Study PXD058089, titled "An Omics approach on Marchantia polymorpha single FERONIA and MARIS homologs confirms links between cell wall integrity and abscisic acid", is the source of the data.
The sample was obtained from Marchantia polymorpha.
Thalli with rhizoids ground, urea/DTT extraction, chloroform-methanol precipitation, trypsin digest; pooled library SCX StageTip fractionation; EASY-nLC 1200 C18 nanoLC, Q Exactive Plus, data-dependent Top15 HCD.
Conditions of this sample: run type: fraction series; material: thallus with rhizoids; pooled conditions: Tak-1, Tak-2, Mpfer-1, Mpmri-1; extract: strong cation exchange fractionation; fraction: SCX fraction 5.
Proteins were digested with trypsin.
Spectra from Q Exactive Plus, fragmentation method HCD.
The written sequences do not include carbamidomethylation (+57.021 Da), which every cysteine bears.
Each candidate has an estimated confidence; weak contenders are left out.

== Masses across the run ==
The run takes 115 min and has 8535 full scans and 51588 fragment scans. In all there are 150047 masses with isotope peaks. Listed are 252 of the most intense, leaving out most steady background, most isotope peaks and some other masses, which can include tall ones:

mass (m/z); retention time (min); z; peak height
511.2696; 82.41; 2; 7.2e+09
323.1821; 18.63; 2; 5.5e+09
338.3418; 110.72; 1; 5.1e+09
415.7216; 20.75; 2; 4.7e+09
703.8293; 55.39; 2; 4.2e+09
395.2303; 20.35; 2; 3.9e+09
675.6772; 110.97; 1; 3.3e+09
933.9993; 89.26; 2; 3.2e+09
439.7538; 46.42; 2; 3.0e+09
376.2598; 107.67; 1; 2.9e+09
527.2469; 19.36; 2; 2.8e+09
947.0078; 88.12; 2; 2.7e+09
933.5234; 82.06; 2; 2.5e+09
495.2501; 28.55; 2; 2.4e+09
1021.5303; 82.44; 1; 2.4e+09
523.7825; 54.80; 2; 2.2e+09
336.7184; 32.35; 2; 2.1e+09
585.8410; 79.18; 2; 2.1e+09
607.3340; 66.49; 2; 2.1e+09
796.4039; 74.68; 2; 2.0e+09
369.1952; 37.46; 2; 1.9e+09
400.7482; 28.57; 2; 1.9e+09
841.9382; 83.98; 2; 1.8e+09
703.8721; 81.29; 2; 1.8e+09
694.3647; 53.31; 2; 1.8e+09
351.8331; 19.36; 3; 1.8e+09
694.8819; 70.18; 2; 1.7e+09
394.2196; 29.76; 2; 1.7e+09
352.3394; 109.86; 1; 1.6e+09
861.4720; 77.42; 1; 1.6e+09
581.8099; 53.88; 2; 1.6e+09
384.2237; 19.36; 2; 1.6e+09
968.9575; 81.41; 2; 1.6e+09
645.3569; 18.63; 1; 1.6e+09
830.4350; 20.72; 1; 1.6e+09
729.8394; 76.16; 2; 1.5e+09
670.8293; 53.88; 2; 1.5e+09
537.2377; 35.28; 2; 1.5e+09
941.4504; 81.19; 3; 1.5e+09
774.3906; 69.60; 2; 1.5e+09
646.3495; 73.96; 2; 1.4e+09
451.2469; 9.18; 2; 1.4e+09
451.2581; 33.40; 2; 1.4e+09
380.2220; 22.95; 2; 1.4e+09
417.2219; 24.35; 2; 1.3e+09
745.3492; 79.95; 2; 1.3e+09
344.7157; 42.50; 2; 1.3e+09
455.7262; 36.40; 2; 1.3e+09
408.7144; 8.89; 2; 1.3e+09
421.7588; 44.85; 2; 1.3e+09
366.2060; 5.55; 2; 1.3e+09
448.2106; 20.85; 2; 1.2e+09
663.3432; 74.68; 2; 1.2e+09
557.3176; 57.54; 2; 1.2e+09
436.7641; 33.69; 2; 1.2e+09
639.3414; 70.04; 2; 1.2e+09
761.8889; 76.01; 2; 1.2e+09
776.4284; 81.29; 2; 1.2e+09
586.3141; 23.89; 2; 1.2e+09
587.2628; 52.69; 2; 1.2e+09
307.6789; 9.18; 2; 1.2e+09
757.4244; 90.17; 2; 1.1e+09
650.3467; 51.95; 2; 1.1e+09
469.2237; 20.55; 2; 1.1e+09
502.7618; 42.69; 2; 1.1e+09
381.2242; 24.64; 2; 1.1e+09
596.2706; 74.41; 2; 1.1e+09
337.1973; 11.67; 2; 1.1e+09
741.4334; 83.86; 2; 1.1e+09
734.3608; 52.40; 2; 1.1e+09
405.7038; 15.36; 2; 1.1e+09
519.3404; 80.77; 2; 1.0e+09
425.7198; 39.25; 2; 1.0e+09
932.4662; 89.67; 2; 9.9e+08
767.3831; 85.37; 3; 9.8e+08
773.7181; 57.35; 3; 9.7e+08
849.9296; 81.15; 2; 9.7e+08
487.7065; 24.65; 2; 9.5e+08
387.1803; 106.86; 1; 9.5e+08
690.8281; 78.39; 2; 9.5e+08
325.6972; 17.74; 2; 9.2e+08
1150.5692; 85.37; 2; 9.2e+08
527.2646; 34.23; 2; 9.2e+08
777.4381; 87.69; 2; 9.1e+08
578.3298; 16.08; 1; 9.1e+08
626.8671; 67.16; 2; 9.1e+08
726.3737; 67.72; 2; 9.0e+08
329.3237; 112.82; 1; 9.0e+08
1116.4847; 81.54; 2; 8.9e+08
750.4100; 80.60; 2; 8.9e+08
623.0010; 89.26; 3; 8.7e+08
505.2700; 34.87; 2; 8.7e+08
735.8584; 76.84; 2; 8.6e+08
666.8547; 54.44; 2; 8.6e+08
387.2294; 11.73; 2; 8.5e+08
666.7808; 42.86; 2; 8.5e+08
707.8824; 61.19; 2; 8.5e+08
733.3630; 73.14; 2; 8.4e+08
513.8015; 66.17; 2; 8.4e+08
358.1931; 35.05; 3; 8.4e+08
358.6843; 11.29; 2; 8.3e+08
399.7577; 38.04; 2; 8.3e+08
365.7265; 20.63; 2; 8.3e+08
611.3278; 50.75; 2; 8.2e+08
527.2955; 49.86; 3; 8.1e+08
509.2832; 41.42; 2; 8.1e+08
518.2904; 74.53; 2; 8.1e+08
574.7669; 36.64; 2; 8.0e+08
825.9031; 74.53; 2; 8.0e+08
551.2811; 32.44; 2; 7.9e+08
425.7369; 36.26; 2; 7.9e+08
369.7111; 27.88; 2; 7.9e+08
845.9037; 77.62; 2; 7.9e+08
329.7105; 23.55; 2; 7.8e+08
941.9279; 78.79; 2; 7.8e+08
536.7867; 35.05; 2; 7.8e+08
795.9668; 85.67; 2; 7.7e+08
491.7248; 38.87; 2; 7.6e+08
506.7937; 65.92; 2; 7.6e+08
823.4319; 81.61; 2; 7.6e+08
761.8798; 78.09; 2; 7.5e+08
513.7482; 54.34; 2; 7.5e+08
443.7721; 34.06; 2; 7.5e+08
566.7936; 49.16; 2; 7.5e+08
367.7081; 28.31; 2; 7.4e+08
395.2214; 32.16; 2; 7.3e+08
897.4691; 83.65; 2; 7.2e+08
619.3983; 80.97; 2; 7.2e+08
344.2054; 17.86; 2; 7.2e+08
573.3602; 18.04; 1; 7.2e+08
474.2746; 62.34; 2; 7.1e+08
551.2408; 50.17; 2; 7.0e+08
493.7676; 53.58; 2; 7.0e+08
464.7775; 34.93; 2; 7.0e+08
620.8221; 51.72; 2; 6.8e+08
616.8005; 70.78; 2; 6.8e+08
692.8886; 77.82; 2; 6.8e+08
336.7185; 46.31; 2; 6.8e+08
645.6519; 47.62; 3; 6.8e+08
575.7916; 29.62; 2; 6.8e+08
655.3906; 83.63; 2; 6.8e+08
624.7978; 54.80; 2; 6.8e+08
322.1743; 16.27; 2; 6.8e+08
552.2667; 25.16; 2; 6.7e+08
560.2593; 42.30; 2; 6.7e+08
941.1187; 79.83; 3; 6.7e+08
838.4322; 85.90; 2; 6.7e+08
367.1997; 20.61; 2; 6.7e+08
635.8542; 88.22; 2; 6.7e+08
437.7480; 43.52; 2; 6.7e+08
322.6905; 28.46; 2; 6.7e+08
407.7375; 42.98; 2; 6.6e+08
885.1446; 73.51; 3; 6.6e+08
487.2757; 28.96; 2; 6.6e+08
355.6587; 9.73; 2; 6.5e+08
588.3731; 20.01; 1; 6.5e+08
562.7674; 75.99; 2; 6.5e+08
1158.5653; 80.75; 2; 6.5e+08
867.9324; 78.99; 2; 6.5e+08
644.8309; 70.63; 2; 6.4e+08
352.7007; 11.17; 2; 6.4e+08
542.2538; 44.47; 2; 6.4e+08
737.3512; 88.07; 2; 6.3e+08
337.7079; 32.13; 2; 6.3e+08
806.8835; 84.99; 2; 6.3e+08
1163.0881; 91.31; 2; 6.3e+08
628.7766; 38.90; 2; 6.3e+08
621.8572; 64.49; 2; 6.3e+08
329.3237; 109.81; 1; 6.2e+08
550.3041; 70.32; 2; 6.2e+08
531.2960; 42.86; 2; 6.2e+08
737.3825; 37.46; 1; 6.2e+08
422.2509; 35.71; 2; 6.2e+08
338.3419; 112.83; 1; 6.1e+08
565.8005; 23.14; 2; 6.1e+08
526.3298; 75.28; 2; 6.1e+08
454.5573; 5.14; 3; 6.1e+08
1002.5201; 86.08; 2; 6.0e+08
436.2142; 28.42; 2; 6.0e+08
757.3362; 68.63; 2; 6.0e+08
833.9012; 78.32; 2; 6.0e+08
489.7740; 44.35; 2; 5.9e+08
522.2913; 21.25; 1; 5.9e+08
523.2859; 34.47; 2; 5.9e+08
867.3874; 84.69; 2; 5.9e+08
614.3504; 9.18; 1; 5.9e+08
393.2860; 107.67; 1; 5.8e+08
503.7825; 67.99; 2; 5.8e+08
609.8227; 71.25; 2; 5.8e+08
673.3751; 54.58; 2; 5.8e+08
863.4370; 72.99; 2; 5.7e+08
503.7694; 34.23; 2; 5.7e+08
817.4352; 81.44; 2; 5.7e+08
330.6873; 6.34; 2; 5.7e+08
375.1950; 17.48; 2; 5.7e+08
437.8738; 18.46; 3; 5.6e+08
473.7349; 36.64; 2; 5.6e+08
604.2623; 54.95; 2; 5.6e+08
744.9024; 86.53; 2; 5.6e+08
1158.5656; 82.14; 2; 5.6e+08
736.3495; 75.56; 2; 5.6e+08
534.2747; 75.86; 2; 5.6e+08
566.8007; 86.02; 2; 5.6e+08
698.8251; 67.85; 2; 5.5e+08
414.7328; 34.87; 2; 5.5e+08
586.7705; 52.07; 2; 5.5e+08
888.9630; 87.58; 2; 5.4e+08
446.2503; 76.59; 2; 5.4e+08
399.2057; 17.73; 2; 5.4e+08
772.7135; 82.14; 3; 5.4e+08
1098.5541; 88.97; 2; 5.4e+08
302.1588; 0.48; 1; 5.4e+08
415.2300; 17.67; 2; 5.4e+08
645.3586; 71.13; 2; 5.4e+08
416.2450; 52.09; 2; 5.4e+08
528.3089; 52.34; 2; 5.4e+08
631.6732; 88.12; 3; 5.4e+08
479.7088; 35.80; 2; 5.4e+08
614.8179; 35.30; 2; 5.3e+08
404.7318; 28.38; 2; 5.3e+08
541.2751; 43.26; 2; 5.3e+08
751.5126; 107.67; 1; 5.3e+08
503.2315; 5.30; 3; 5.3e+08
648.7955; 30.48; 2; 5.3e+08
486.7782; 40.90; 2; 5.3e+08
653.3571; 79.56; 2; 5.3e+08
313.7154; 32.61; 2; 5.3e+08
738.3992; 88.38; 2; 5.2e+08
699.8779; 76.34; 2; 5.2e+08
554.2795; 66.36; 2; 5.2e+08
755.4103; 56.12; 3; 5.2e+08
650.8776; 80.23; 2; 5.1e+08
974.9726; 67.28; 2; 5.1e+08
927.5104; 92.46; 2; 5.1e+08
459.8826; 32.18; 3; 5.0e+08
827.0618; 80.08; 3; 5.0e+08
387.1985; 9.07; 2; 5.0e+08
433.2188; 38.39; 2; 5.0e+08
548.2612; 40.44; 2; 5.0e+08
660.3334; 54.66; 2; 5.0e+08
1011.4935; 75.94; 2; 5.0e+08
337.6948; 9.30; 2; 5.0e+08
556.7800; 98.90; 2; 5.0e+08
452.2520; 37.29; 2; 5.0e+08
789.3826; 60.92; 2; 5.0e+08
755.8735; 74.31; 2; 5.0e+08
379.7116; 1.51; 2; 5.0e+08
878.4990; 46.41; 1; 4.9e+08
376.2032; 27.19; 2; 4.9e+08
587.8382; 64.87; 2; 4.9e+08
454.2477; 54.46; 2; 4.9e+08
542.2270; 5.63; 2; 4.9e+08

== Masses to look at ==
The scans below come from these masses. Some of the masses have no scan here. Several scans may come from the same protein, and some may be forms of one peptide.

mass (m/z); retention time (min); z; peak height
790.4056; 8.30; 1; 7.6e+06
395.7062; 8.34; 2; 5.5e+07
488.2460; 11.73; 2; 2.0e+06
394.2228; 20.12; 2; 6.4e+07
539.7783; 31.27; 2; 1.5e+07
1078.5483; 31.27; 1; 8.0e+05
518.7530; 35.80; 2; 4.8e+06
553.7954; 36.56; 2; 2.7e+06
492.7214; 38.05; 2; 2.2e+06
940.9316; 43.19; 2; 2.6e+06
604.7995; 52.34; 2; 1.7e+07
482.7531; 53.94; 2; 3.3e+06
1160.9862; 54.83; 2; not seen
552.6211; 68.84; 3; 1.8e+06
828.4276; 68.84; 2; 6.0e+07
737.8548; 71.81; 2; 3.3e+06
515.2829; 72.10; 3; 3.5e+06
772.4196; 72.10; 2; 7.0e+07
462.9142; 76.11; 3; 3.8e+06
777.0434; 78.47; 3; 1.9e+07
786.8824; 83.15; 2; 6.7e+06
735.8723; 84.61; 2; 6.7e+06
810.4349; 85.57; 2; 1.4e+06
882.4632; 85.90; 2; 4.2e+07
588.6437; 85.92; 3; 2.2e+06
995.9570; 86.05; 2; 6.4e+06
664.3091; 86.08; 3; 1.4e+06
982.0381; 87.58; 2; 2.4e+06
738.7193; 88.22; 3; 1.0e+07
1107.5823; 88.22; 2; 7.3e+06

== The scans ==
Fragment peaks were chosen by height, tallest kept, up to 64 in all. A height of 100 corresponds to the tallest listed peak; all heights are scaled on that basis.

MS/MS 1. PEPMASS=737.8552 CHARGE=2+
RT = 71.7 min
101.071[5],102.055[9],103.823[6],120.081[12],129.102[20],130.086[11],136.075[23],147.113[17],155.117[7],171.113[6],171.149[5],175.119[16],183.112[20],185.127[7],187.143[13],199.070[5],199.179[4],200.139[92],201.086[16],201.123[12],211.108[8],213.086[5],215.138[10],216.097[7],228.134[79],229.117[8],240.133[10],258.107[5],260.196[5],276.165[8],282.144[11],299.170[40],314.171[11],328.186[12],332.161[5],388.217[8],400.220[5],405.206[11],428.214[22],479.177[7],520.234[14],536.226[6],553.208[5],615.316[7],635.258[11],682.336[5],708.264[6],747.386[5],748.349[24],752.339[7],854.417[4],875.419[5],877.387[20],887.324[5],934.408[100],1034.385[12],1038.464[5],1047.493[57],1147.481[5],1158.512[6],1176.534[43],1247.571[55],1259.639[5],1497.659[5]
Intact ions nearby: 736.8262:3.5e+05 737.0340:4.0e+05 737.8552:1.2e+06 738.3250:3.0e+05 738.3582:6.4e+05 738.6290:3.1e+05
Matched peaks: 934.408 [y8], 200.139 [a2], 228.134 [b2], 1047.493 [y9], 1247.571 [y11], 1176.534 [y10], 299.170 [b3], 748.349 [y6], 428.214 [b4], 877.387 [y7], 201.086 [internal AE], 175.119 [y1], 520.234 [y4], 201.123 [internal ID-CO], 635.258 [y5], 405.206 [y3], 282.144 [b3-NH3], 314.171 [internal LAE], 102.055 [imm E], 211.108 [b2-NH3], 276.165 [y2], 229.117 [internal ID], 185.127 [internal LA], 171.113 [internal LG], 400.220 [a4]
Rank 1: NLAELGEIDDETR 99%
From: Bms1-type G domain-containing protein (AXG93_3265s1030, A0A176VMA5)

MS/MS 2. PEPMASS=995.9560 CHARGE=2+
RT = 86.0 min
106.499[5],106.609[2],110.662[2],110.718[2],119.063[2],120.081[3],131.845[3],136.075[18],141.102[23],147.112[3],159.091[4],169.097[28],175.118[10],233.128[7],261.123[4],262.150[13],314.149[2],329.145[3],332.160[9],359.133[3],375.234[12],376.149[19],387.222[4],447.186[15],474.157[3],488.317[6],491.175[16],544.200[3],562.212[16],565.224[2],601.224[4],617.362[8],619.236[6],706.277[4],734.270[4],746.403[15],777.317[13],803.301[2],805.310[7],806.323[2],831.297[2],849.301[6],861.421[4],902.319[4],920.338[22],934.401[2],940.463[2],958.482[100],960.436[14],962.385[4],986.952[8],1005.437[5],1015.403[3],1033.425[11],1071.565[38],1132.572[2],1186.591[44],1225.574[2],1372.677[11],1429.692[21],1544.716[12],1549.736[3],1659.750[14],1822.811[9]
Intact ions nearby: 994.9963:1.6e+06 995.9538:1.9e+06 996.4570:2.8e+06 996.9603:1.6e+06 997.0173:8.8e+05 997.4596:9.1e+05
Matched peaks: 958.482 [y8], 1186.591 [y10], 1071.565 [y9], 169.097 [b2], 141.102 [a2], 920.338 [b8], 1429.692 [y12], 376.149 [internal PYD], 136.075 [imm Y], 491.175 [internal PYDD], 562.212 [b5], 447.186 [b4], 746.403 [y6], 1659.750 [y14], 960.436 [y16^2+], 777.317 [a7], 262.150 [y2], 375.234 [y3], 1544.716 [y13], 1033.425 [b9], 1372.677 [y11], 175.118 [y1], 332.160 [b3], 1822.811 [y15], 986.952 [precursor-H2O^2+], 617.362 [y5], 805.310 [b7], 233.128 [internal PY-CO], 488.317 [y4], 619.236 [b6], 261.123 [internal PY], 861.421 [y7], 159.091 [imm W], 601.224 [b6-H2O], 1015.403 [b9-H2O], 359.133 [internal DGW], 474.157 [internal DDGW], 544.200 [b5-H2O], 940.463 [y8-H2O], 314.149 [b3-H2O]
Rank 1: APYDDGWDLPDEEIISR 99%
From: RRM domain-containing protein (AXG93_3415s1200, A0A176WEC9)

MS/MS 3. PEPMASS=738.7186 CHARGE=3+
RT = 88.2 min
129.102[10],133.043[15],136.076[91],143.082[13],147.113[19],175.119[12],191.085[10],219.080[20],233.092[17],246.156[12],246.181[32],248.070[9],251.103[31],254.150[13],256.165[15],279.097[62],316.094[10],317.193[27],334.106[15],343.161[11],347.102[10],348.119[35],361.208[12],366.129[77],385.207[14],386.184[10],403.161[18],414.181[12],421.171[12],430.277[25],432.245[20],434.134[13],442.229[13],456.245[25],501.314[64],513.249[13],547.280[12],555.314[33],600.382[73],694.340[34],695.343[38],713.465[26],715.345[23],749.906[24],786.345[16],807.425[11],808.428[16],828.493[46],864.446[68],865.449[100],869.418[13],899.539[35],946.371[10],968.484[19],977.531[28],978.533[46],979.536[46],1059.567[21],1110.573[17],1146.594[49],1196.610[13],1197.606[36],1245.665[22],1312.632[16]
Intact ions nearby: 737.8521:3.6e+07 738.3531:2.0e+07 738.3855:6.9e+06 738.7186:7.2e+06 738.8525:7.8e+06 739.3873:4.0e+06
Matched peaks: 600.382 [y6], 501.314 [y5], 1146.594 [y11], 828.493 [y8], 555.314 [b6], 317.193 [y3], 713.465 [y7], 456.245 [b5], 430.277 [y4], 749.906 [y15^2+], 715.345 [b7], 1245.665 [y12], 1059.567 [y10], 968.484 [b10], 133.043 [imm C(cam)], 256.165 [b3], 385.207 [b4], 434.134 [internal SCAD], 254.150 [internal PGV], 869.418 [b9], 143.082 [b2], 414.181 [internal VCPG], 175.119 [y1], 246.156 [y2], 347.102 [internal CAD]
Rank 1: AAIEAVCPGVVSCADIVAIAAR as its M+1 isotope 99%
From: Peroxidase (AXG93_4510s1230, A0A176WDZ9)

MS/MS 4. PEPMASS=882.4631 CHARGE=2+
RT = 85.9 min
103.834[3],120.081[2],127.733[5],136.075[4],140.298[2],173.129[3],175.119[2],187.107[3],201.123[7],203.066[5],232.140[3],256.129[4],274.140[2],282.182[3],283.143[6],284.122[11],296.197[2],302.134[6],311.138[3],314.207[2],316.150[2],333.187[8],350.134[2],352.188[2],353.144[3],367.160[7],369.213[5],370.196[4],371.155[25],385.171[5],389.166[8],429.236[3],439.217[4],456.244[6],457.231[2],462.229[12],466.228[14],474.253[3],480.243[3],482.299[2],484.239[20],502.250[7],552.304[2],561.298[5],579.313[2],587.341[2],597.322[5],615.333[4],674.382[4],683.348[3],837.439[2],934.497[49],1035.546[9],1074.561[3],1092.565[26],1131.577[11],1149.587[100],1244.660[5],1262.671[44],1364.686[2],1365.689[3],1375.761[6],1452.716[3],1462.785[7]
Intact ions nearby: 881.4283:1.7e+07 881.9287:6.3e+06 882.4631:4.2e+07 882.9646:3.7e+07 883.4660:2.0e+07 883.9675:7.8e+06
Matched peaks: 1149.587 [y11], 934.497 [y8], 1262.671 [y12], 1092.565 [y10], 371.155 [b4-H2O], 484.239 [b5-H2O], 462.229 [y4], 1131.577 [y11-H2O], 284.122 [b3-H2O], 1035.546 [y9], 333.187 [y3], 389.166 [b4], 1462.785 [y14], 201.123 [internal SL], 502.250 [b5], 1375.761 [y13], 302.134 [b3], 561.298 [y5], 1244.660 [y12-H2O], 203.066 [b2], 597.322 [b6-H2O], 136.075 [imm Y], 615.333 [b6], 256.129 [internal GTP], 674.382 [y6], 474.253 [a5], 187.107 [internal SV], 1074.561 [y10-H2O], 173.129 [internal SL-CO], 232.140 [y2], 837.439 [y7], 587.341 [a6], 314.207 [internal SLL], 274.140 [a3], 175.119 [y1], 296.197 [internal SLL-H2O]
Rank 1: DSVSLLGGTPYLVETGR 99%
From: Peroxidase (AXG93_4510s1230, A0A176WDZ9)

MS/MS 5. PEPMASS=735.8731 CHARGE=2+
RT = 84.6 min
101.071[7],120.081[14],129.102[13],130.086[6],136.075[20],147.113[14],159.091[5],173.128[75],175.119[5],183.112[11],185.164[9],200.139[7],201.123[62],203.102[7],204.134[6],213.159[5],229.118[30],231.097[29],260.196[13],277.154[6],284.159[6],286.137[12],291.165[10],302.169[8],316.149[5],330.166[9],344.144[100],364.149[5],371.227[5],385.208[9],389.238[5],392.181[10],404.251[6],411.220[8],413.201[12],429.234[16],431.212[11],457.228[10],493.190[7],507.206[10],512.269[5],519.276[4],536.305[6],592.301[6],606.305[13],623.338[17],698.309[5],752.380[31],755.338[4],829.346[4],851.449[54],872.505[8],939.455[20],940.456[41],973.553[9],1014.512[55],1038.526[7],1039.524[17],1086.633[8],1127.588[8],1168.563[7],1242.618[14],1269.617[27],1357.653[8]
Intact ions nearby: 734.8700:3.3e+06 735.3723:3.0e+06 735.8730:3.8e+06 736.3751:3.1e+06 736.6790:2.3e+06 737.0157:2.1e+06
Matched peaks: 344.144 [b3], 201.123 [a2], 1014.512 [y8], 851.449 [y7], 752.380 [y6], 229.118 [b2], 136.075 [imm Y], 623.338 [y5], 429.234 [a4], 120.081 [imm F], 147.113 [y1], 1242.618 [y10], 260.196 [y2], 129.102 [y1-H2O], 507.206 [internal DDLY], 457.228 [b4], 392.181 [internal DLY], 1127.588 [y9], 1357.653 [y11], 493.190 [internal ESFE], 130.086 [y1-NH3], 536.305 [y4], 277.154 [internal LY], 371.227 [y3-H2O], 389.238 [y3], 364.149 [internal ESF], 316.149 [a3], 519.276 [y4-NH3]
Rank 1: LDDLYVESFEIK 99%
From: K Homology domain-containing protein (AXG93_458s1060, A0A176VYM1)

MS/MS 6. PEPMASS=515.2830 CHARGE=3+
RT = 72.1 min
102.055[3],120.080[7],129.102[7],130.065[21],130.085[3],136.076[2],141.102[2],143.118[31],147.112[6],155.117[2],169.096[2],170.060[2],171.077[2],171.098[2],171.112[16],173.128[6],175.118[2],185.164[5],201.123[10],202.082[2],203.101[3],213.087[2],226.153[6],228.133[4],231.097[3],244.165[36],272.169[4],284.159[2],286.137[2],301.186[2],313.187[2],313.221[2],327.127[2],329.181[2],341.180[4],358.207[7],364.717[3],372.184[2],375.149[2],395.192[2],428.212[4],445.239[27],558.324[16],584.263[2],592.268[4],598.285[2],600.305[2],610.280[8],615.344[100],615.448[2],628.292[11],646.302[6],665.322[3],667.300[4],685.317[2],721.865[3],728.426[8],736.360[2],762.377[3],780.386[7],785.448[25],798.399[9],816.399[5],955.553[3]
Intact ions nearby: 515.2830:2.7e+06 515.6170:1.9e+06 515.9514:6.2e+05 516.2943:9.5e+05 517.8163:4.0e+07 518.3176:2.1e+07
Matched peaks: 615.344 [y6], 244.165 [y2], 143.118 [internal GL-CO], 445.239 [y4], 785.448 [y8], 171.112 [internal GL], 558.324 [y5], 628.292 [b7-H2O], 201.123 [b2], 798.399 [b9-H2O], 728.426 [y7], 129.102 [y1-H2O], 358.207 [y3], 646.302 [b7], 173.128 [a2], 147.112 [y1], 226.153 [y2-H2O], 816.399 [b9], 228.133 [internal GLG], 428.212 [y4-NH3], 341.180 [y3-NH3], 102.055 [imm E], 130.085 [y1-NH3], 203.101 [internal TE-CO], 231.097 [internal TE], 955.553 [y10], 364.717 [y7^2+], 284.159 [b3-H2O], 329.181 [internal GTGL], 213.087 [internal TE-H2O], 372.184 [internal GLSN], 375.149 [internal STEG], 202.082 [internal SN]
Rank 1: LSTEGTGLGLGLSNPK 99%
From: PSII 6.1 kDa protein (AXG93_1054s1240, A0A176WMQ3)

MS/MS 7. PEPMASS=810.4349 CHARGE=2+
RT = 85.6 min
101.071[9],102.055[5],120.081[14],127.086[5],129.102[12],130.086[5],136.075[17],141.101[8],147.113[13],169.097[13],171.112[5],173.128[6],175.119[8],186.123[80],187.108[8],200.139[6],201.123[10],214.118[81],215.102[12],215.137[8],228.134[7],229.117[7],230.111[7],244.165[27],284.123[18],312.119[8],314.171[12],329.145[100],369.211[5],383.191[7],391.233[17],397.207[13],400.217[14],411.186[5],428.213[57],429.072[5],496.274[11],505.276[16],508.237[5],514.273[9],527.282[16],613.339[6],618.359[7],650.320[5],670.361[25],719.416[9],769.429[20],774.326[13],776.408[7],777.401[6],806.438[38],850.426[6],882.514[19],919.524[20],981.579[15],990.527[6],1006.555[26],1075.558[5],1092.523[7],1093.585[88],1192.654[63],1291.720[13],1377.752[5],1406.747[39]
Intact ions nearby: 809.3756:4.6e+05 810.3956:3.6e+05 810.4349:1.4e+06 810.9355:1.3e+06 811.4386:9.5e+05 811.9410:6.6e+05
Matched peaks: 329.145 [b3], 1093.585 [y10], 214.118 [b2], 186.123 [a2], 1192.654 [y11], 428.213 [b4], 1406.747 [y13], 806.438 [y7], 244.165 [y2], 1006.555 [y9], 919.524 [y8], 391.233 [y3], 527.282 [b5], 505.276 [y4], 400.217 [a4], 120.081 [imm F], 1291.720 [y12], 147.113 [y1], 169.097 [internal VS-H2O], 129.102 [y1-H2O], 215.102 [internal VD], 314.171 [internal VDV], 201.123 [internal SI], 187.108 [internal VS], 215.137 [internal TL], 312.119 [b3-NH3], 228.134 [internal LN], 618.359 [y5], 200.139 [internal LN-CO], 173.128 [internal SI-CO], 130.086 [y1-NH3], 411.186 [b4-NH3]
Rank 1: NVDVVSSISTLNFPK 99%
From: Calcineurin-like phosphoesterase domain-containing protein (Mp_5g03050, A0AAF6BEE2)

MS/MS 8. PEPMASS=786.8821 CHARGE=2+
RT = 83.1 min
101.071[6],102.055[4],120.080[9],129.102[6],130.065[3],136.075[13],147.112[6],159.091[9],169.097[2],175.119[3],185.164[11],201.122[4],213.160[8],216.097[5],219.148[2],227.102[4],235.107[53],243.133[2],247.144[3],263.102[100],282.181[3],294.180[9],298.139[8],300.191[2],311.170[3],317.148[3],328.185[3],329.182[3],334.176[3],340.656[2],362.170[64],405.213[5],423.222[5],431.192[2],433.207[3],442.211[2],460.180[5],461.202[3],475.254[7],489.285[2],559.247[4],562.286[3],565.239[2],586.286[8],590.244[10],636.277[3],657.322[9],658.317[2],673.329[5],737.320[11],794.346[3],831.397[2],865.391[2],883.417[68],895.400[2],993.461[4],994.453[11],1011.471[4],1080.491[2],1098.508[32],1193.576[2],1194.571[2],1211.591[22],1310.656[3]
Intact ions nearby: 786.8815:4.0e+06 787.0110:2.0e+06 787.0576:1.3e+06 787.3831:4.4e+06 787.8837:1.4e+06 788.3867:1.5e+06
Matched peaks: 263.102 [b2], 883.417 [y7], 362.170 [b3], 235.107 [a2], 1098.508 [y9], 1211.591 [y10], 136.075 [imm Y], 994.453 [y8-NH3], 185.164 [internal VL-CO], 590.244 [internal PEAYE], 120.080 [imm F], 294.180 [y2], 657.322 [y5], 298.139 [internal PEA], 213.160 [internal VL], 586.286 [y4], 475.254 [b4], 147.112 [y1], 101.071 [imm Q], 129.102 [y1-H2O], 423.222 [y3], 405.213 [y3-H2O], 216.097 [internal SQ], 1011.471 [y8], 201.122 [internal LS], 993.461 [y8-H2O], 102.055 [imm E], 227.102 [internal PE], 311.170 [internal LSQ-H2O], 461.202 [internal PEAY], 1310.656 [y11], 329.182 [internal LSQ], 562.286 [b5], 334.176 [a3], 433.207 [y7-H2O^2+], 247.144 [internal FV], 282.181 [internal VLS-H2O], 1080.491 [y9-H2O], 442.211 [y7^2+], 1194.571 [y10-NH3], 300.191 [internal VLS], 1193.576 [y10-H2O], 219.148 [internal FV-CO]
Rank 1: DFVLSQPEAYEFK 99%
From: Uncharacterized protein (AXG93_3217s1030, A0A176VWF5)

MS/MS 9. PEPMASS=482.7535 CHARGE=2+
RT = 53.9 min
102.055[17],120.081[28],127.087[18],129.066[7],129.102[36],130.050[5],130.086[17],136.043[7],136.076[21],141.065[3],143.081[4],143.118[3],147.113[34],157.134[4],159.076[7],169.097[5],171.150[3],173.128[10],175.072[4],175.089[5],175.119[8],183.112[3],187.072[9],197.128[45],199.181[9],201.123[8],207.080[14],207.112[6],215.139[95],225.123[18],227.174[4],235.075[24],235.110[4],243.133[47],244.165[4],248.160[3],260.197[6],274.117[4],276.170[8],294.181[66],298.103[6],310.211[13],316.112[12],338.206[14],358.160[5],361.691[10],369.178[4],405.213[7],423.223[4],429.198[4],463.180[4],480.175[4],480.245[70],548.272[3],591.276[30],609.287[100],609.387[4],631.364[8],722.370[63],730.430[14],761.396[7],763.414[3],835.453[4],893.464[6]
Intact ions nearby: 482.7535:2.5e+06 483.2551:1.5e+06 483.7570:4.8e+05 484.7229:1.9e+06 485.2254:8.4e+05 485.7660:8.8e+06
Matched peaks: 609.287 [y5], 215.139 [a2], 480.245 [y4], 294.181 [y2], 722.370 [y6], 243.133 [b2], 129.102 [y1-H2O], 147.113 [y1], 591.276 [y5-H2O], 120.081 [imm F], 225.123 [b2-H2O], 102.055 [a1], 130.086 [y1-NH3], 338.206 [b3-H2O], 316.112 [internal EGE], 361.691 [y6^2+], 187.072 [internal EG], 199.181 [internal LI-CO], 276.170 [y2-H2O], 159.076 [internal EG-CO], 405.213 [y3-H2O], 298.103 [internal EGE-H2O], 423.223 [y3], 429.198 [internal IEGE], 227.174 [internal LI], 463.180 [internal EGEF], 835.453 [y7]
Rank 1: ELIEGEFK 99%
From: RRM domain-containing protein (AXG93_3415s1200, A0A176WEC9)

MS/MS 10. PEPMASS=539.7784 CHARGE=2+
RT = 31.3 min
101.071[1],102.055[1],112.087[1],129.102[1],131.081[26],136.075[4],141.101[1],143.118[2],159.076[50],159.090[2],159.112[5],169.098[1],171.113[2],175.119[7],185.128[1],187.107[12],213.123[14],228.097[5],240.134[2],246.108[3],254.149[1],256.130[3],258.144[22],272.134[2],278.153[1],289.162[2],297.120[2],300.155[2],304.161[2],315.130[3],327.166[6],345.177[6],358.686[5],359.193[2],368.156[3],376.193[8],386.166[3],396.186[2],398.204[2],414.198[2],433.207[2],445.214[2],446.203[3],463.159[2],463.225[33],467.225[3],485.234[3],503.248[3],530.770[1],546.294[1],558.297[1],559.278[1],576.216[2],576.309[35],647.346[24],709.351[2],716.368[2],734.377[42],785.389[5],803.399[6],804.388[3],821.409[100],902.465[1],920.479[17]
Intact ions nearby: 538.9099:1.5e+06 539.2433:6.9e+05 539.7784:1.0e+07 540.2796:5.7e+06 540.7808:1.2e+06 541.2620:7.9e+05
Matched peaks: 821.409 [y8], 159.076 [b2], 734.377 [y7], 576.309 [y5], 463.225 [y4], 131.081 [a2], 647.346 [y6], 258.144 [b3], 920.479 [y9], 187.107 [internal VS], 376.193 [y3], 175.119 [y1], 803.399 [y8-H2O], 345.177 [b4], 327.166 [b4-H2O], 159.112 [internal VS-CO], 358.686 [y7-H2O^2+], 228.097 [internal SSA-H2O], 804.388 [y8-NH3], 485.234 [b6-H2O], 246.108 [internal SSA], 446.203 [y4-NH3], 503.248 [b6], 143.118 [internal AV-CO], 716.368 [y7-H2O], 240.134 [b3-H2O], 359.193 [internal SSAL], 289.162 [y2], 414.198 [b5-H2O], 272.134 [y2-NH3], 171.113 [internal AV], 445.214 [y4-H2O], 902.465 [y9-H2O], 169.098 [internal VS-H2O], 185.128 [internal AL], 558.297 [y5-H2O], 530.770 [precursor-H2O^2+], 112.087 [imm R-NH3], 559.278 [y5-NH3]
Rank 1: SAVSSALSSNR 99%
From: Peroxidase (AXG93_4510s1230, A0A176WDZ9)

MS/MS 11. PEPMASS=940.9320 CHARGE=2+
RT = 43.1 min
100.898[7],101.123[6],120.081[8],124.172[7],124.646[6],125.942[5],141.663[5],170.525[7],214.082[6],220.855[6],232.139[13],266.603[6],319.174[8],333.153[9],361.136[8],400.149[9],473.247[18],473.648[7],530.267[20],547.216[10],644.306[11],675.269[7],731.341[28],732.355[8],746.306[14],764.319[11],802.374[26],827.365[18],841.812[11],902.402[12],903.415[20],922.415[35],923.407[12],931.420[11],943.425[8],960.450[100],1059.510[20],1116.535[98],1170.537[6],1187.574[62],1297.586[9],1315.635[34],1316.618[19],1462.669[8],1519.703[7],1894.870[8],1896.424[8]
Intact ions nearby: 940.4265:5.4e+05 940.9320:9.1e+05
Matched peaks: 960.450 [y11], 1116.535 [y13], 1187.574 [y14], 1315.635 [y15], 731.341 [y8], 802.374 [y9], 903.415 [y10], 530.267 [y6], 1059.510 [y12], 473.247 [y5], 746.306 [b8-H2O], 232.139 [y2], 902.402 [b10-H2O], 931.420 [precursor-H2O^2+], 764.319 [b8], 644.306 [y7], 547.216 [b6-H2O], 400.149 [b5-H2O], 333.153 [internal GFQ], 361.136 [b4], 120.081 [imm F], 319.174 [y3], 943.425 [y11-NH3], 1519.703 [y17], 675.269 [b7-H2O], 1170.537 [y14-NH3], 214.082 [b3-H2O]
Rank 1: GSSEGFQAGVGTASNGPGSGR as its M+1 isotope 99%
From: RRM domain-containing protein (AXG93_3415s1200, A0A176WEC9)

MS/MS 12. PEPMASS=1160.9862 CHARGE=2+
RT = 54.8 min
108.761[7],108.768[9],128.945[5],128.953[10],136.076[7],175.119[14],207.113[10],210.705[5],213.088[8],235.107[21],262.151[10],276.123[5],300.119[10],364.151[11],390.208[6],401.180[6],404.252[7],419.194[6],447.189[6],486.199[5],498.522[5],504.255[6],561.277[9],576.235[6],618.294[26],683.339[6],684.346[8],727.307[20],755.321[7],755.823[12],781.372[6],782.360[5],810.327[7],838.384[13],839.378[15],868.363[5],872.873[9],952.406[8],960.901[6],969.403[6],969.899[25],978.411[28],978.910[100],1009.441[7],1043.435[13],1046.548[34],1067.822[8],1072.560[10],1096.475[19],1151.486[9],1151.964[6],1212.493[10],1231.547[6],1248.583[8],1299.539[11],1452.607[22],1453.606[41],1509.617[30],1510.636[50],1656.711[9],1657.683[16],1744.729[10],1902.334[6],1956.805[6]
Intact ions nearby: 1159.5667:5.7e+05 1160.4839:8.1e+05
Matched peaks: 978.910 [y20^2+ isotope], 1453.606 [y15 isotope], 1509.617 [y16], 978.411 [y20^2+], 618.294 [y6], 969.899 [y20-NH3^2+], 1452.607 [y15], 235.107 [b2], 1096.475 [y11], 175.119 [y1], 838.384 [y8], 755.823 [y16^2+ isotope], 364.151 [b3], 300.119 [internal PDS], 207.113 [a2], 262.151 [y2], 1151.486 [precursor-NH3^2+], 1656.711 [y17], 561.277 [y5], 952.406 [y9], 755.321 [y16^2+], 1009.441 [y10], 810.327 [b7], 136.076 [imm Y], 390.208 [y3], 781.372 [y7], 969.403 [y20-H2O^2+], 447.189 [internal PDSF], 576.235 [b5], 504.255 [y4]
Rank 1: YAEPDSFGPGSDSGNGYGGNQSR as its M+2 isotope 75%; else YAEPDSFGPGSDSGN(+0.98)GYGGNQSR as its M+1 isotope 25%
The 1 Da shift has two readings: isotope or deamidation.
From: RRM domain-containing protein (AXG93_3415s1200, A0A176WEC9)

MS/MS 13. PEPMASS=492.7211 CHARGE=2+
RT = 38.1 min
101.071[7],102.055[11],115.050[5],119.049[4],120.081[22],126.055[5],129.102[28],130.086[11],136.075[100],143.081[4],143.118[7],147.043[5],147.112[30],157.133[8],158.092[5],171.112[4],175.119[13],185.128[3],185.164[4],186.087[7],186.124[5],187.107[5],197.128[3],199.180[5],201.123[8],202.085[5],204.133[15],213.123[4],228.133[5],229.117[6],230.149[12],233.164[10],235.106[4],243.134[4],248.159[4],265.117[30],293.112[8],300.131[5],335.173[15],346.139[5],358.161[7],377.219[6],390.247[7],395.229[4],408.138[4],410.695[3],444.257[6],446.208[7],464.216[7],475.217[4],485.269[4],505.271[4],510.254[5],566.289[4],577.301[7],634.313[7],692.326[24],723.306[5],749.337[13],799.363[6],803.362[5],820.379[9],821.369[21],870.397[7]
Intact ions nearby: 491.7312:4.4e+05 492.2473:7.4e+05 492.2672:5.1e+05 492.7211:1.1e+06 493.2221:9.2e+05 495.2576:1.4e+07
Matched peaks: 136.075 [imm Y], 147.112 [y1], 265.117 [a2], 129.102 [y1-H2O], 692.326 [y6], 821.369 [y7], 204.133 [y2], 335.173 [y3], 130.086 [y1-NH3], 102.055 [imm E], 293.112 [b2], 201.123 [internal DL-CO], 464.216 [y4], 358.161 [internal EDL], 577.301 [y5], 446.208 [y4-H2O], 229.117 [internal DL], 803.362 [y7-H2O], 187.107 [y2-NH3], 186.124 [y2-H2O], 408.138 [b3], 243.134 [internal LE]
Rank 1: YEDLEMGK 99%
From: BI1-like protein (Mp_5g11450, A0AAF6BHA3)
Probably mixed in: QDLINAADEDSKR (3+), giving 175.119 [y1], 390.247 [y3], 505.271 [y4], 634.313 [y5], 749.337 [y6], 820.379 [y7]

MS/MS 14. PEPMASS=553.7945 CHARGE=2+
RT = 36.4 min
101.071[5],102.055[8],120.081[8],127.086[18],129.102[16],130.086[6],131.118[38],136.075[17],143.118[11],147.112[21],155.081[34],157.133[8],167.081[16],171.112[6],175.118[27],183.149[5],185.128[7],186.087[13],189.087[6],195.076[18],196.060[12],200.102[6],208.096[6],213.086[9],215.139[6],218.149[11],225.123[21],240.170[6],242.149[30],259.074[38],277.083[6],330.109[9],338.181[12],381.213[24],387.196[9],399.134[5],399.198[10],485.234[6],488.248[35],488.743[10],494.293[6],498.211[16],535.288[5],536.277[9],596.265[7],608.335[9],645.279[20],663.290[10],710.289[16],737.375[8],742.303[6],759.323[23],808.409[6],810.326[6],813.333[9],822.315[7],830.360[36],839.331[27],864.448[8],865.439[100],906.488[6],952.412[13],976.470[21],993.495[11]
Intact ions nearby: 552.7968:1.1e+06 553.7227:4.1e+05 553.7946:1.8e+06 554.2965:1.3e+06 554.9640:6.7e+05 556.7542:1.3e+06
Matched peaks: 865.439 [y8], 242.149 [b2], 381.213 [y3], 147.112 [y1], 225.123 [b2-NH3], 976.470 [y9-NH3], 136.075 [imm Y], 129.102 [y1-H2O], 218.149 [y2], 993.495 [y9], 488.743 [y9-NH3^2+], 608.335 [y5], 737.375 [y6], 596.265 [b6-NH3], 808.409 [y7], 130.086 [y1-NH3], 494.293 [y4], 101.071 [imm Q]
Rank 1: IQGAQ(+0.98)NIYAK 90%; else IQGAQN(+0.98)IYAK 10%
The peaks do not settle the modification site.
From: NTF2 domain-containing protein (AXG93_3893s1140, A0A176WD17)

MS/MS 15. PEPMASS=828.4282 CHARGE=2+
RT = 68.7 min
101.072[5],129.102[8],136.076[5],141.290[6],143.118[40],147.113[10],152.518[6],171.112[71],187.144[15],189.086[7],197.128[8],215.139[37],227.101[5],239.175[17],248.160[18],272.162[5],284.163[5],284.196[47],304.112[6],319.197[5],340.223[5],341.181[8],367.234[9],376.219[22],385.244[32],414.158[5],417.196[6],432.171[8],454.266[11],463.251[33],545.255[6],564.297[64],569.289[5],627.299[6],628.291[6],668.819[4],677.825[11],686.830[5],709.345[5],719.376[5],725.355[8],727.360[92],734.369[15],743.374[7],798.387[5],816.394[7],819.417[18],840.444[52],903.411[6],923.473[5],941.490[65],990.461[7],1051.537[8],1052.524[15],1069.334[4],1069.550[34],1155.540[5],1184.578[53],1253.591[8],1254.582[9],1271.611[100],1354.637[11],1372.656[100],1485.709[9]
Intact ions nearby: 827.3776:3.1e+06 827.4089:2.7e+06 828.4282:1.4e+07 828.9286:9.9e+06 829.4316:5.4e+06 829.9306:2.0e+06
Matched peaks: 1372.656 [y13], 1271.611 [y12], 727.360 [y7], 171.112 [b2], 941.490 [y9], 564.297 [y6], 1184.578 [y11], 840.444 [y8], 284.196 [b3], 143.118 [a2], 215.139 [internal LT], 1069.550 [y10], 463.251 [y5], 385.244 [b4], 376.219 [y4], 248.160 [y2], 819.417 [precursor-H2O^2+], 1052.524 [y10-NH3], 187.144 [internal LT-CO], 734.369 [y14-H2O^2+], 454.266 [b5-H2O], 677.825 [y13-H2O^2+], 1354.637 [y13-H2O], 147.113 [y1], 367.234 [b4-H2O], 1254.582 [y12-NH3], 432.171 [internal TSDQ], 197.128 [internal LT-H2O], 1253.591 [y12-H2O], 1051.537 [y10-H2O], 129.102 [y1-H2O], 743.374 [y14^2+], 189.086 [internal TS], 304.112 [internal TSD], 627.299 [y12-H2O^2+], 417.196 [internal LTSD], 686.830 [y13^2+], 319.197 [y3], 569.289 [b6-H2O], 923.473 [y9-H2O], 709.345 [y7-H2O], 101.072 [imm Q], 136.076 [imm Y]
Rank 1: GLLTSDQTLYTSGATK 99%
From: Peroxidase (AXG93_4510s1230, A0A176WDZ9)

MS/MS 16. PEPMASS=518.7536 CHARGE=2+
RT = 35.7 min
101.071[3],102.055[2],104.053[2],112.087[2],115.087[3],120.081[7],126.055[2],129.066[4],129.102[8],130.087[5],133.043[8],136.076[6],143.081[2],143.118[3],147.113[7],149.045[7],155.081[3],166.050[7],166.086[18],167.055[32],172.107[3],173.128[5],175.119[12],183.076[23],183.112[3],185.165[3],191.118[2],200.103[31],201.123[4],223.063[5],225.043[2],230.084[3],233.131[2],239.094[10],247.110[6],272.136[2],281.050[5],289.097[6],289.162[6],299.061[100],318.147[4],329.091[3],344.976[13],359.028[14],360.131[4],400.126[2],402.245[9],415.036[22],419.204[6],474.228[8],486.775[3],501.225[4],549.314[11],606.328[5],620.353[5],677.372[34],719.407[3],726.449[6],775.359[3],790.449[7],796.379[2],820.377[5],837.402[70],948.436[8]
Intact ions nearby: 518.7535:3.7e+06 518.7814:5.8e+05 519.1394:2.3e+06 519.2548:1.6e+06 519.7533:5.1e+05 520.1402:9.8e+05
Matched peaks: 837.402 [y7], 677.372 [y6], 200.103 [b2], 183.076 [b2-NH3], 175.119 [y1], 549.314 [y4], 402.245 [y3], 948.436 [y8-NH3], 133.043 [imm C(cam)], 120.081 [imm F], 289.097 [internal CGA], 419.204 [y7^2+], 289.162 [y2], 620.353 [y5], 820.377 [y7-NH3], 360.131 [b3], 101.071 [imm Q], 172.107 [a2], 112.087 [imm R-NH3], 400.126 [b4-NH3], 272.136 [y2-NH3]
Rank 1: AQCGAFLNR 99%
From: Peroxidase (AXG93_4510s1230, A0A176WDZ9)

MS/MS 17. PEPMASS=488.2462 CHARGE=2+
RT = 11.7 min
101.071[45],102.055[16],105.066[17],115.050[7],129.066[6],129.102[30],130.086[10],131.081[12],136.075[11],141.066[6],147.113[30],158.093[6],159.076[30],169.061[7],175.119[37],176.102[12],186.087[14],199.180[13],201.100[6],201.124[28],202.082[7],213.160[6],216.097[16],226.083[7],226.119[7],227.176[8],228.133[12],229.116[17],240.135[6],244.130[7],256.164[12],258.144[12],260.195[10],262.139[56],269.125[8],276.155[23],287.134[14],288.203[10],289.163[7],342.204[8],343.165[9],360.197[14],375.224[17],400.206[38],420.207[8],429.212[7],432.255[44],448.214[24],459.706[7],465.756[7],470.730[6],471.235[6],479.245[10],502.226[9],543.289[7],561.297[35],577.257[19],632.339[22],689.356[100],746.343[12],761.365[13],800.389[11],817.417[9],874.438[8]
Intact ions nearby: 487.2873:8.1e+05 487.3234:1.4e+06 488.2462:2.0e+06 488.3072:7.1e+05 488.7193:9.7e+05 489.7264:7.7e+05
Matched peaks: 689.356 [y7], 101.071 [imm Q], 432.255 [y4], 400.206 [y8-H2O^2+], 175.119 [y1], 561.297 [y5], 159.076 [b2], 632.339 [y6], 102.055 [imm E], 287.134 [b3], 131.081 [a2], 258.144 [internal GSI], 800.389 [y8-NH3], 288.203 [y2], 479.245 [precursor-H2O^2+], 817.417 [y8], 874.438 [y9], 269.125 [b3-H2O], 543.289 [y5-H2O], 429.212 [y9-NH3^2+], 240.135 [internal GSI-H2O], 158.093 [y1-NH3], 141.066 [b2-H2O]
Rank 1: TGQGAEGSIR 99%
From: Bms1-type G domain-containing protein (AXG93_3265s1030, A0A176VMA5)

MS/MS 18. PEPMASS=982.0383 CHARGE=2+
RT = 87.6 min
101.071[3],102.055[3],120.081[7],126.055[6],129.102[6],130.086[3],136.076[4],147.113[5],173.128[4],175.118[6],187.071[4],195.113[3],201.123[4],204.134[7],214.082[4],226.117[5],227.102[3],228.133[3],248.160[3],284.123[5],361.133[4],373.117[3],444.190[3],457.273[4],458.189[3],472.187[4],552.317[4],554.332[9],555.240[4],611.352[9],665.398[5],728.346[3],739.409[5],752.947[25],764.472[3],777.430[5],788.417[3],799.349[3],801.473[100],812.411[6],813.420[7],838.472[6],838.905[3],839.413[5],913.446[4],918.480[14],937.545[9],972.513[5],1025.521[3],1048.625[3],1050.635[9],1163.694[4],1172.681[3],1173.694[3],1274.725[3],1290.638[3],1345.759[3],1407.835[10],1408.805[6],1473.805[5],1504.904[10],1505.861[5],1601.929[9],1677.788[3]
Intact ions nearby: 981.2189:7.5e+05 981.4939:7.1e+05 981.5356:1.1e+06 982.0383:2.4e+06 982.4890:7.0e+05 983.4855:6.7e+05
Matched peaks: 801.473 [y16^2+], 752.947 [y15^2+], 1407.835 [y14], 1504.904 [y15], 611.352 [y7], 937.545 [y10], 1050.635 [y11], 554.332 [y6], 1601.929 [y16], 204.134 [y2], 120.081 [imm F], 838.472 [y9], 129.102 [y1-H2O], 284.123 [internal GEP], 665.398 [internal PPPFII], 147.113 [y1], 739.409 [y8], 187.071 [internal GE], 457.273 [y5], 555.240 [b6], 214.082 [b3-H2O], 552.317 [internal PPPFI], 361.133 [b4], 1163.694 [y12], 130.086 [y1-NH3], 458.189 [b5], 227.102 [internal EP], 195.113 [internal PP], 101.071 [imm Q], 228.133 [internal VQ], 1025.521 [b10], 102.055 [imm E], 799.349 [b8]
Rank 1: SSGEPPPFIIVVQGPPGVGK as its M+1 isotope 99%
From: Bms1-type G domain-containing protein (AXG93_3265s1030, A0A176VMA5)

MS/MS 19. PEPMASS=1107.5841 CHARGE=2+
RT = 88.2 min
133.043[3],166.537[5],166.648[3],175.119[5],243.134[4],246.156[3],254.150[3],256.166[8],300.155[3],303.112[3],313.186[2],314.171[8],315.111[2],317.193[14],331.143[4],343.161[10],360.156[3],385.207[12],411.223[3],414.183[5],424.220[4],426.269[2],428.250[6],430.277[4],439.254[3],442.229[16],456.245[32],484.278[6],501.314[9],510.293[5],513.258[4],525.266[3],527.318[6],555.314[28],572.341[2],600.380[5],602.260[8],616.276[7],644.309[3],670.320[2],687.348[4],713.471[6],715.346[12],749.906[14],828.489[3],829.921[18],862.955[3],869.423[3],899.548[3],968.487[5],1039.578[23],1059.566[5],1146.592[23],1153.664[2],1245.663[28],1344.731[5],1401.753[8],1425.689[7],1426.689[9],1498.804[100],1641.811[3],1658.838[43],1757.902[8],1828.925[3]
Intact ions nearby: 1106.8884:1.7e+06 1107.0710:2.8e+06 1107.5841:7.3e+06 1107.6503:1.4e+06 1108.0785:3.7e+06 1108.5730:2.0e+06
Matched peaks: 1498.804 [y15], 1658.838 [y16], 456.245 [b5], 555.314 [b6], 1245.663 [y12], 1146.592 [y11], 829.921 [y16^2+], 749.906 [y15^2+], 317.193 [y3], 385.207 [b4], 715.346 [b7], 501.314 [y5], 314.171 [internal AIE], 1401.753 [y14], 1757.902 [y17], 256.166 [b3], 713.471 [y7], 428.250 [a5], 527.318 [a6], 414.183 [internal VCPG], 600.380 [y6], 1059.566 [y10], 1344.731 [y13], 968.487 [b10], 175.119 [y1], 243.134 [internal IE], 331.143 [internal AVC], 430.277 [y4], 687.348 [a7], 300.155 [internal EAV], 246.156 [y2], 1828.925 [y18], 869.423 [b9], 1641.811 [y16-NH3], 254.150 [internal PGV], 133.043 [imm C(cam)], 828.489 [y8], 315.111 [internal CPG]
Rank 1: AAIEAVCPGVVSCADIVAIAAR as its M+1 isotope 90%
From: Peroxidase (AXG93_4510s1230, A0A176WDZ9)

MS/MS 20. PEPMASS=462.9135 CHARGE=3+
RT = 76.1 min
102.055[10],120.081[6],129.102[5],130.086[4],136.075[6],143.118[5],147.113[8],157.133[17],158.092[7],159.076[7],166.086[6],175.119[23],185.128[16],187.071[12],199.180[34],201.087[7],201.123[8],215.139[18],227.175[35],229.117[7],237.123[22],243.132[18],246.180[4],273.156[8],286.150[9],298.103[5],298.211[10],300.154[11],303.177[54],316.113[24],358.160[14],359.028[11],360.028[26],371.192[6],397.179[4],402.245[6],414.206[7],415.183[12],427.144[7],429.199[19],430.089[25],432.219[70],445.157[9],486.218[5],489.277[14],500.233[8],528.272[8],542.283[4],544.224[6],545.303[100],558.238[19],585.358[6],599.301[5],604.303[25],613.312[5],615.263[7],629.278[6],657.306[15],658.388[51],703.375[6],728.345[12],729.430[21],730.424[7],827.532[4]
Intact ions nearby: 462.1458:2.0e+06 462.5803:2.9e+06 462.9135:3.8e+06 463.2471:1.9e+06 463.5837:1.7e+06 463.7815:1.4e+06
Matched peaks: 545.303 [y4], 432.219 [y3], 303.177 [y2], 658.388 [y5], 227.175 [internal LL], 199.180 [internal LL-CO], 316.113 [internal EDA], 175.119 [y1], 729.430 [y6], 429.199 [b4], 558.238 [b5], 215.139 [a2], 243.132 [b2], 157.133 [internal AL-CO], 185.128 [internal AL], 657.306 [b6], 358.160 [b3], 415.183 [internal DAEV], 187.071 [internal DA], 728.345 [b7], 300.154 [internal AEV], 298.211 [internal ALL], 102.055 [imm E], 445.157 [internal EDAE], 286.150 [y2-NH3], 273.156 [y4^2+], 201.123 [internal EV-CO], 528.272 [y4-NH3], 414.206 [y3-H2O], 201.087 [internal AE], 158.092 [y1-NH3], 229.117 [internal EV], 159.076 [internal DA-CO], 371.192 [internal LEQ], 298.103 [internal EDA-H2O]
Rank 1: LEDAEVALLEQR as its M+1 isotope 90%

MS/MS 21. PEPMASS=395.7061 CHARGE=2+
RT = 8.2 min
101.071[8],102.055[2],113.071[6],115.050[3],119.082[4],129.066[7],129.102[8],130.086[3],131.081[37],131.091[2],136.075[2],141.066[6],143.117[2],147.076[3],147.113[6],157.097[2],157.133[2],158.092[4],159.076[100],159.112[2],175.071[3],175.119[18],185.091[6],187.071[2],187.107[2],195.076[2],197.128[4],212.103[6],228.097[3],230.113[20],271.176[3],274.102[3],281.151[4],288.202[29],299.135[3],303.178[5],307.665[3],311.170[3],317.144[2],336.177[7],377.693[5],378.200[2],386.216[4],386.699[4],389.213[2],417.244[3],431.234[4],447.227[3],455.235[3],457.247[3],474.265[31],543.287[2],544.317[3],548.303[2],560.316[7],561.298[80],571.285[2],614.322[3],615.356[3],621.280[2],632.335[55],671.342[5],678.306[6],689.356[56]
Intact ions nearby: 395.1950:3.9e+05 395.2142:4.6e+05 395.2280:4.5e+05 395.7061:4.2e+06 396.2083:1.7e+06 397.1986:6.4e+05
Matched peaks: 159.076 [b2], 561.298 [y5], 689.356 [y7], 632.335 [y6], 131.081 [a2], 474.265 [y4], 288.202 [y2], 230.113 [b3], 175.119 [y1], 101.071 [internal GA-CO], 129.066 [internal GA], 336.177 [y7-H2O^2+], 141.066 [b2-H2O], 212.103 [b3-H2O], 671.342 [y7-H2O], 386.699 [precursor-H2O^2+], 281.151 [y5^2+], 158.092 [y1-NH3], 271.176 [y2-NH3], 417.244 [y3], 274.102 [internal SGE], 299.135 [b4-H2O], 614.322 [y6-H2O], 307.665 [y6-H2O^2+], 187.071 [internal GE], 543.287 [y5-H2O], 317.144 [b4], 102.055 [imm E]
Rank 1: TGASGEIR 99%
From: Peroxidase (AXG93_4510s1230, A0A176WDZ9)

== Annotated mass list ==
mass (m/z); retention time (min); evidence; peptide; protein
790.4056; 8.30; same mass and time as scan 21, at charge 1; TGASGEIR; Peroxidase (A0A176WDZ9)
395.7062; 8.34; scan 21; TGASGEIR; Peroxidase (A0A176WDZ9)
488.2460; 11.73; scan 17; TGQGAEGSIR; Bms1-type G domain-containing protein (A0A176VMA5)
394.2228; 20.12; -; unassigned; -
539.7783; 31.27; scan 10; SAVSSALSSNR; Peroxidase (A0A176WDZ9)
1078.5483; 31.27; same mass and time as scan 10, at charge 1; SAVSSALSSNR; Peroxidase (A0A176WDZ9)
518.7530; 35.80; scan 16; AQCGAFLNR; Peroxidase (A0A176WDZ9)
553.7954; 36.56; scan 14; IQGAQ(+0.98)NIYAK (site uncertain); NTF2 domain-containing protein (A0A176WD17)
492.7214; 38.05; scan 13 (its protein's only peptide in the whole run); YEDLEMGK; BI1-like protein (A0AAF6BHA3) (rests on one peptide)
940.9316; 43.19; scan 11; GSSEGFQAGVGTASNGPGSGR as its M+1 isotope; RRM domain-containing protein (A0A176WEC9)
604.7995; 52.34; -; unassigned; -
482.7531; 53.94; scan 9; ELIEGEFK; RRM domain-containing protein (A0A176WEC9)
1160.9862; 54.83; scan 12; YAEPDSFGPGSDSGNGYGGNQSR as its M+2 isotope (uncertain); RRM domain-containing protein (A0A176WEC9)
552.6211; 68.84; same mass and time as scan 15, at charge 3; GLLTSDQTLYTSGATK; Peroxidase (A0A176WDZ9)
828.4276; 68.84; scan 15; GLLTSDQTLYTSGATK; Peroxidase (A0A176WDZ9)
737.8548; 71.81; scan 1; NLAELGEIDDETR; Bms1-type G domain-containing protein (A0A176VMA5)
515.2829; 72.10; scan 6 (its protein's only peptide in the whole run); LSTEGTGLGLGLSNPK; PSII 6.1 kDa protein (A0A176WMQ3) (rests on one peptide)
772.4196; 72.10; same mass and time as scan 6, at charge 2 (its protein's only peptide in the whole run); LSTEGTGLGLGLSNPK; PSII 6.1 kDa protein (A0A176WMQ3) (rests on one peptide)
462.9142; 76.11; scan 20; LEDAEVALLEQR as its M+1 isotope; -
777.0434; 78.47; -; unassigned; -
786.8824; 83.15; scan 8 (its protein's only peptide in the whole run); DFVLSQPEAYEFK; Uncharacterized protein (A0A176VWF5) (rests on one peptide)
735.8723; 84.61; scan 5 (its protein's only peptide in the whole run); LDDLYVESFEIK; K Homology domain-containing protein (A0A176VYM1) (rests on one peptide)
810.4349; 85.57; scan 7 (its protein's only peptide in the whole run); NVDVVSSISTLNFPK; Calcineurin-like phosphoesterase domain-containing protein (A0AAF6BEE2) (rests on one peptide)
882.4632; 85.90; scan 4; DSVSLLGGTPYLVETGR; Peroxidase (A0A176WDZ9)
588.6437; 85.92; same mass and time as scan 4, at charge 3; DSVSLLGGTPYLVETGR; Peroxidase (A0A176WDZ9)
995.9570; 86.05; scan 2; APYDDGWDLPDEEIISR; RRM domain-containing protein (A0A176WEC9)
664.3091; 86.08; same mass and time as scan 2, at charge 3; APYDDGWDLPDEEIISR; RRM domain-containing protein (A0A176WEC9)
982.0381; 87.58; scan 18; SSGEPPPFIIVVQGPPGVGK as its M+1 isotope; Bms1-type G domain-containing protein (A0A176VMA5)
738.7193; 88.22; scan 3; AAIEAVCPGVVSCADIVAIAAR as its M+1 isotope; Peroxidase (A0A176WDZ9)
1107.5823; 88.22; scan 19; AAIEAVCPGVVSCADIVAIAAR as its M+1 isotope; Peroxidase (A0A176WDZ9)

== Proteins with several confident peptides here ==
- Scans 1, 17 and 18: 3 peptides of Bms1-type G domain-containing protein (AXG93_3265s1030, A0A176VMA5). These scans cover residues 81-100, 900-912 and 1115-1124 of its 1458 residues.
- Scans 2, 9, 11 and 12: 4 peptides of RRM domain-containing protein (AXG93_3415s1200, A0A176WEC9). These scans cover residues 172-179, 291-311, 510-526 and 553-575 of its 1251 residues.
- Scans 3, 4, 10, 15, 16, 19 and 21: 6 peptides of Peroxidase (AXG93_4510s1230, A0A176WDZ9). These scans cover residues 56-66, 117-155, 205-213, 267-282 and 311-318 of its 325 residues.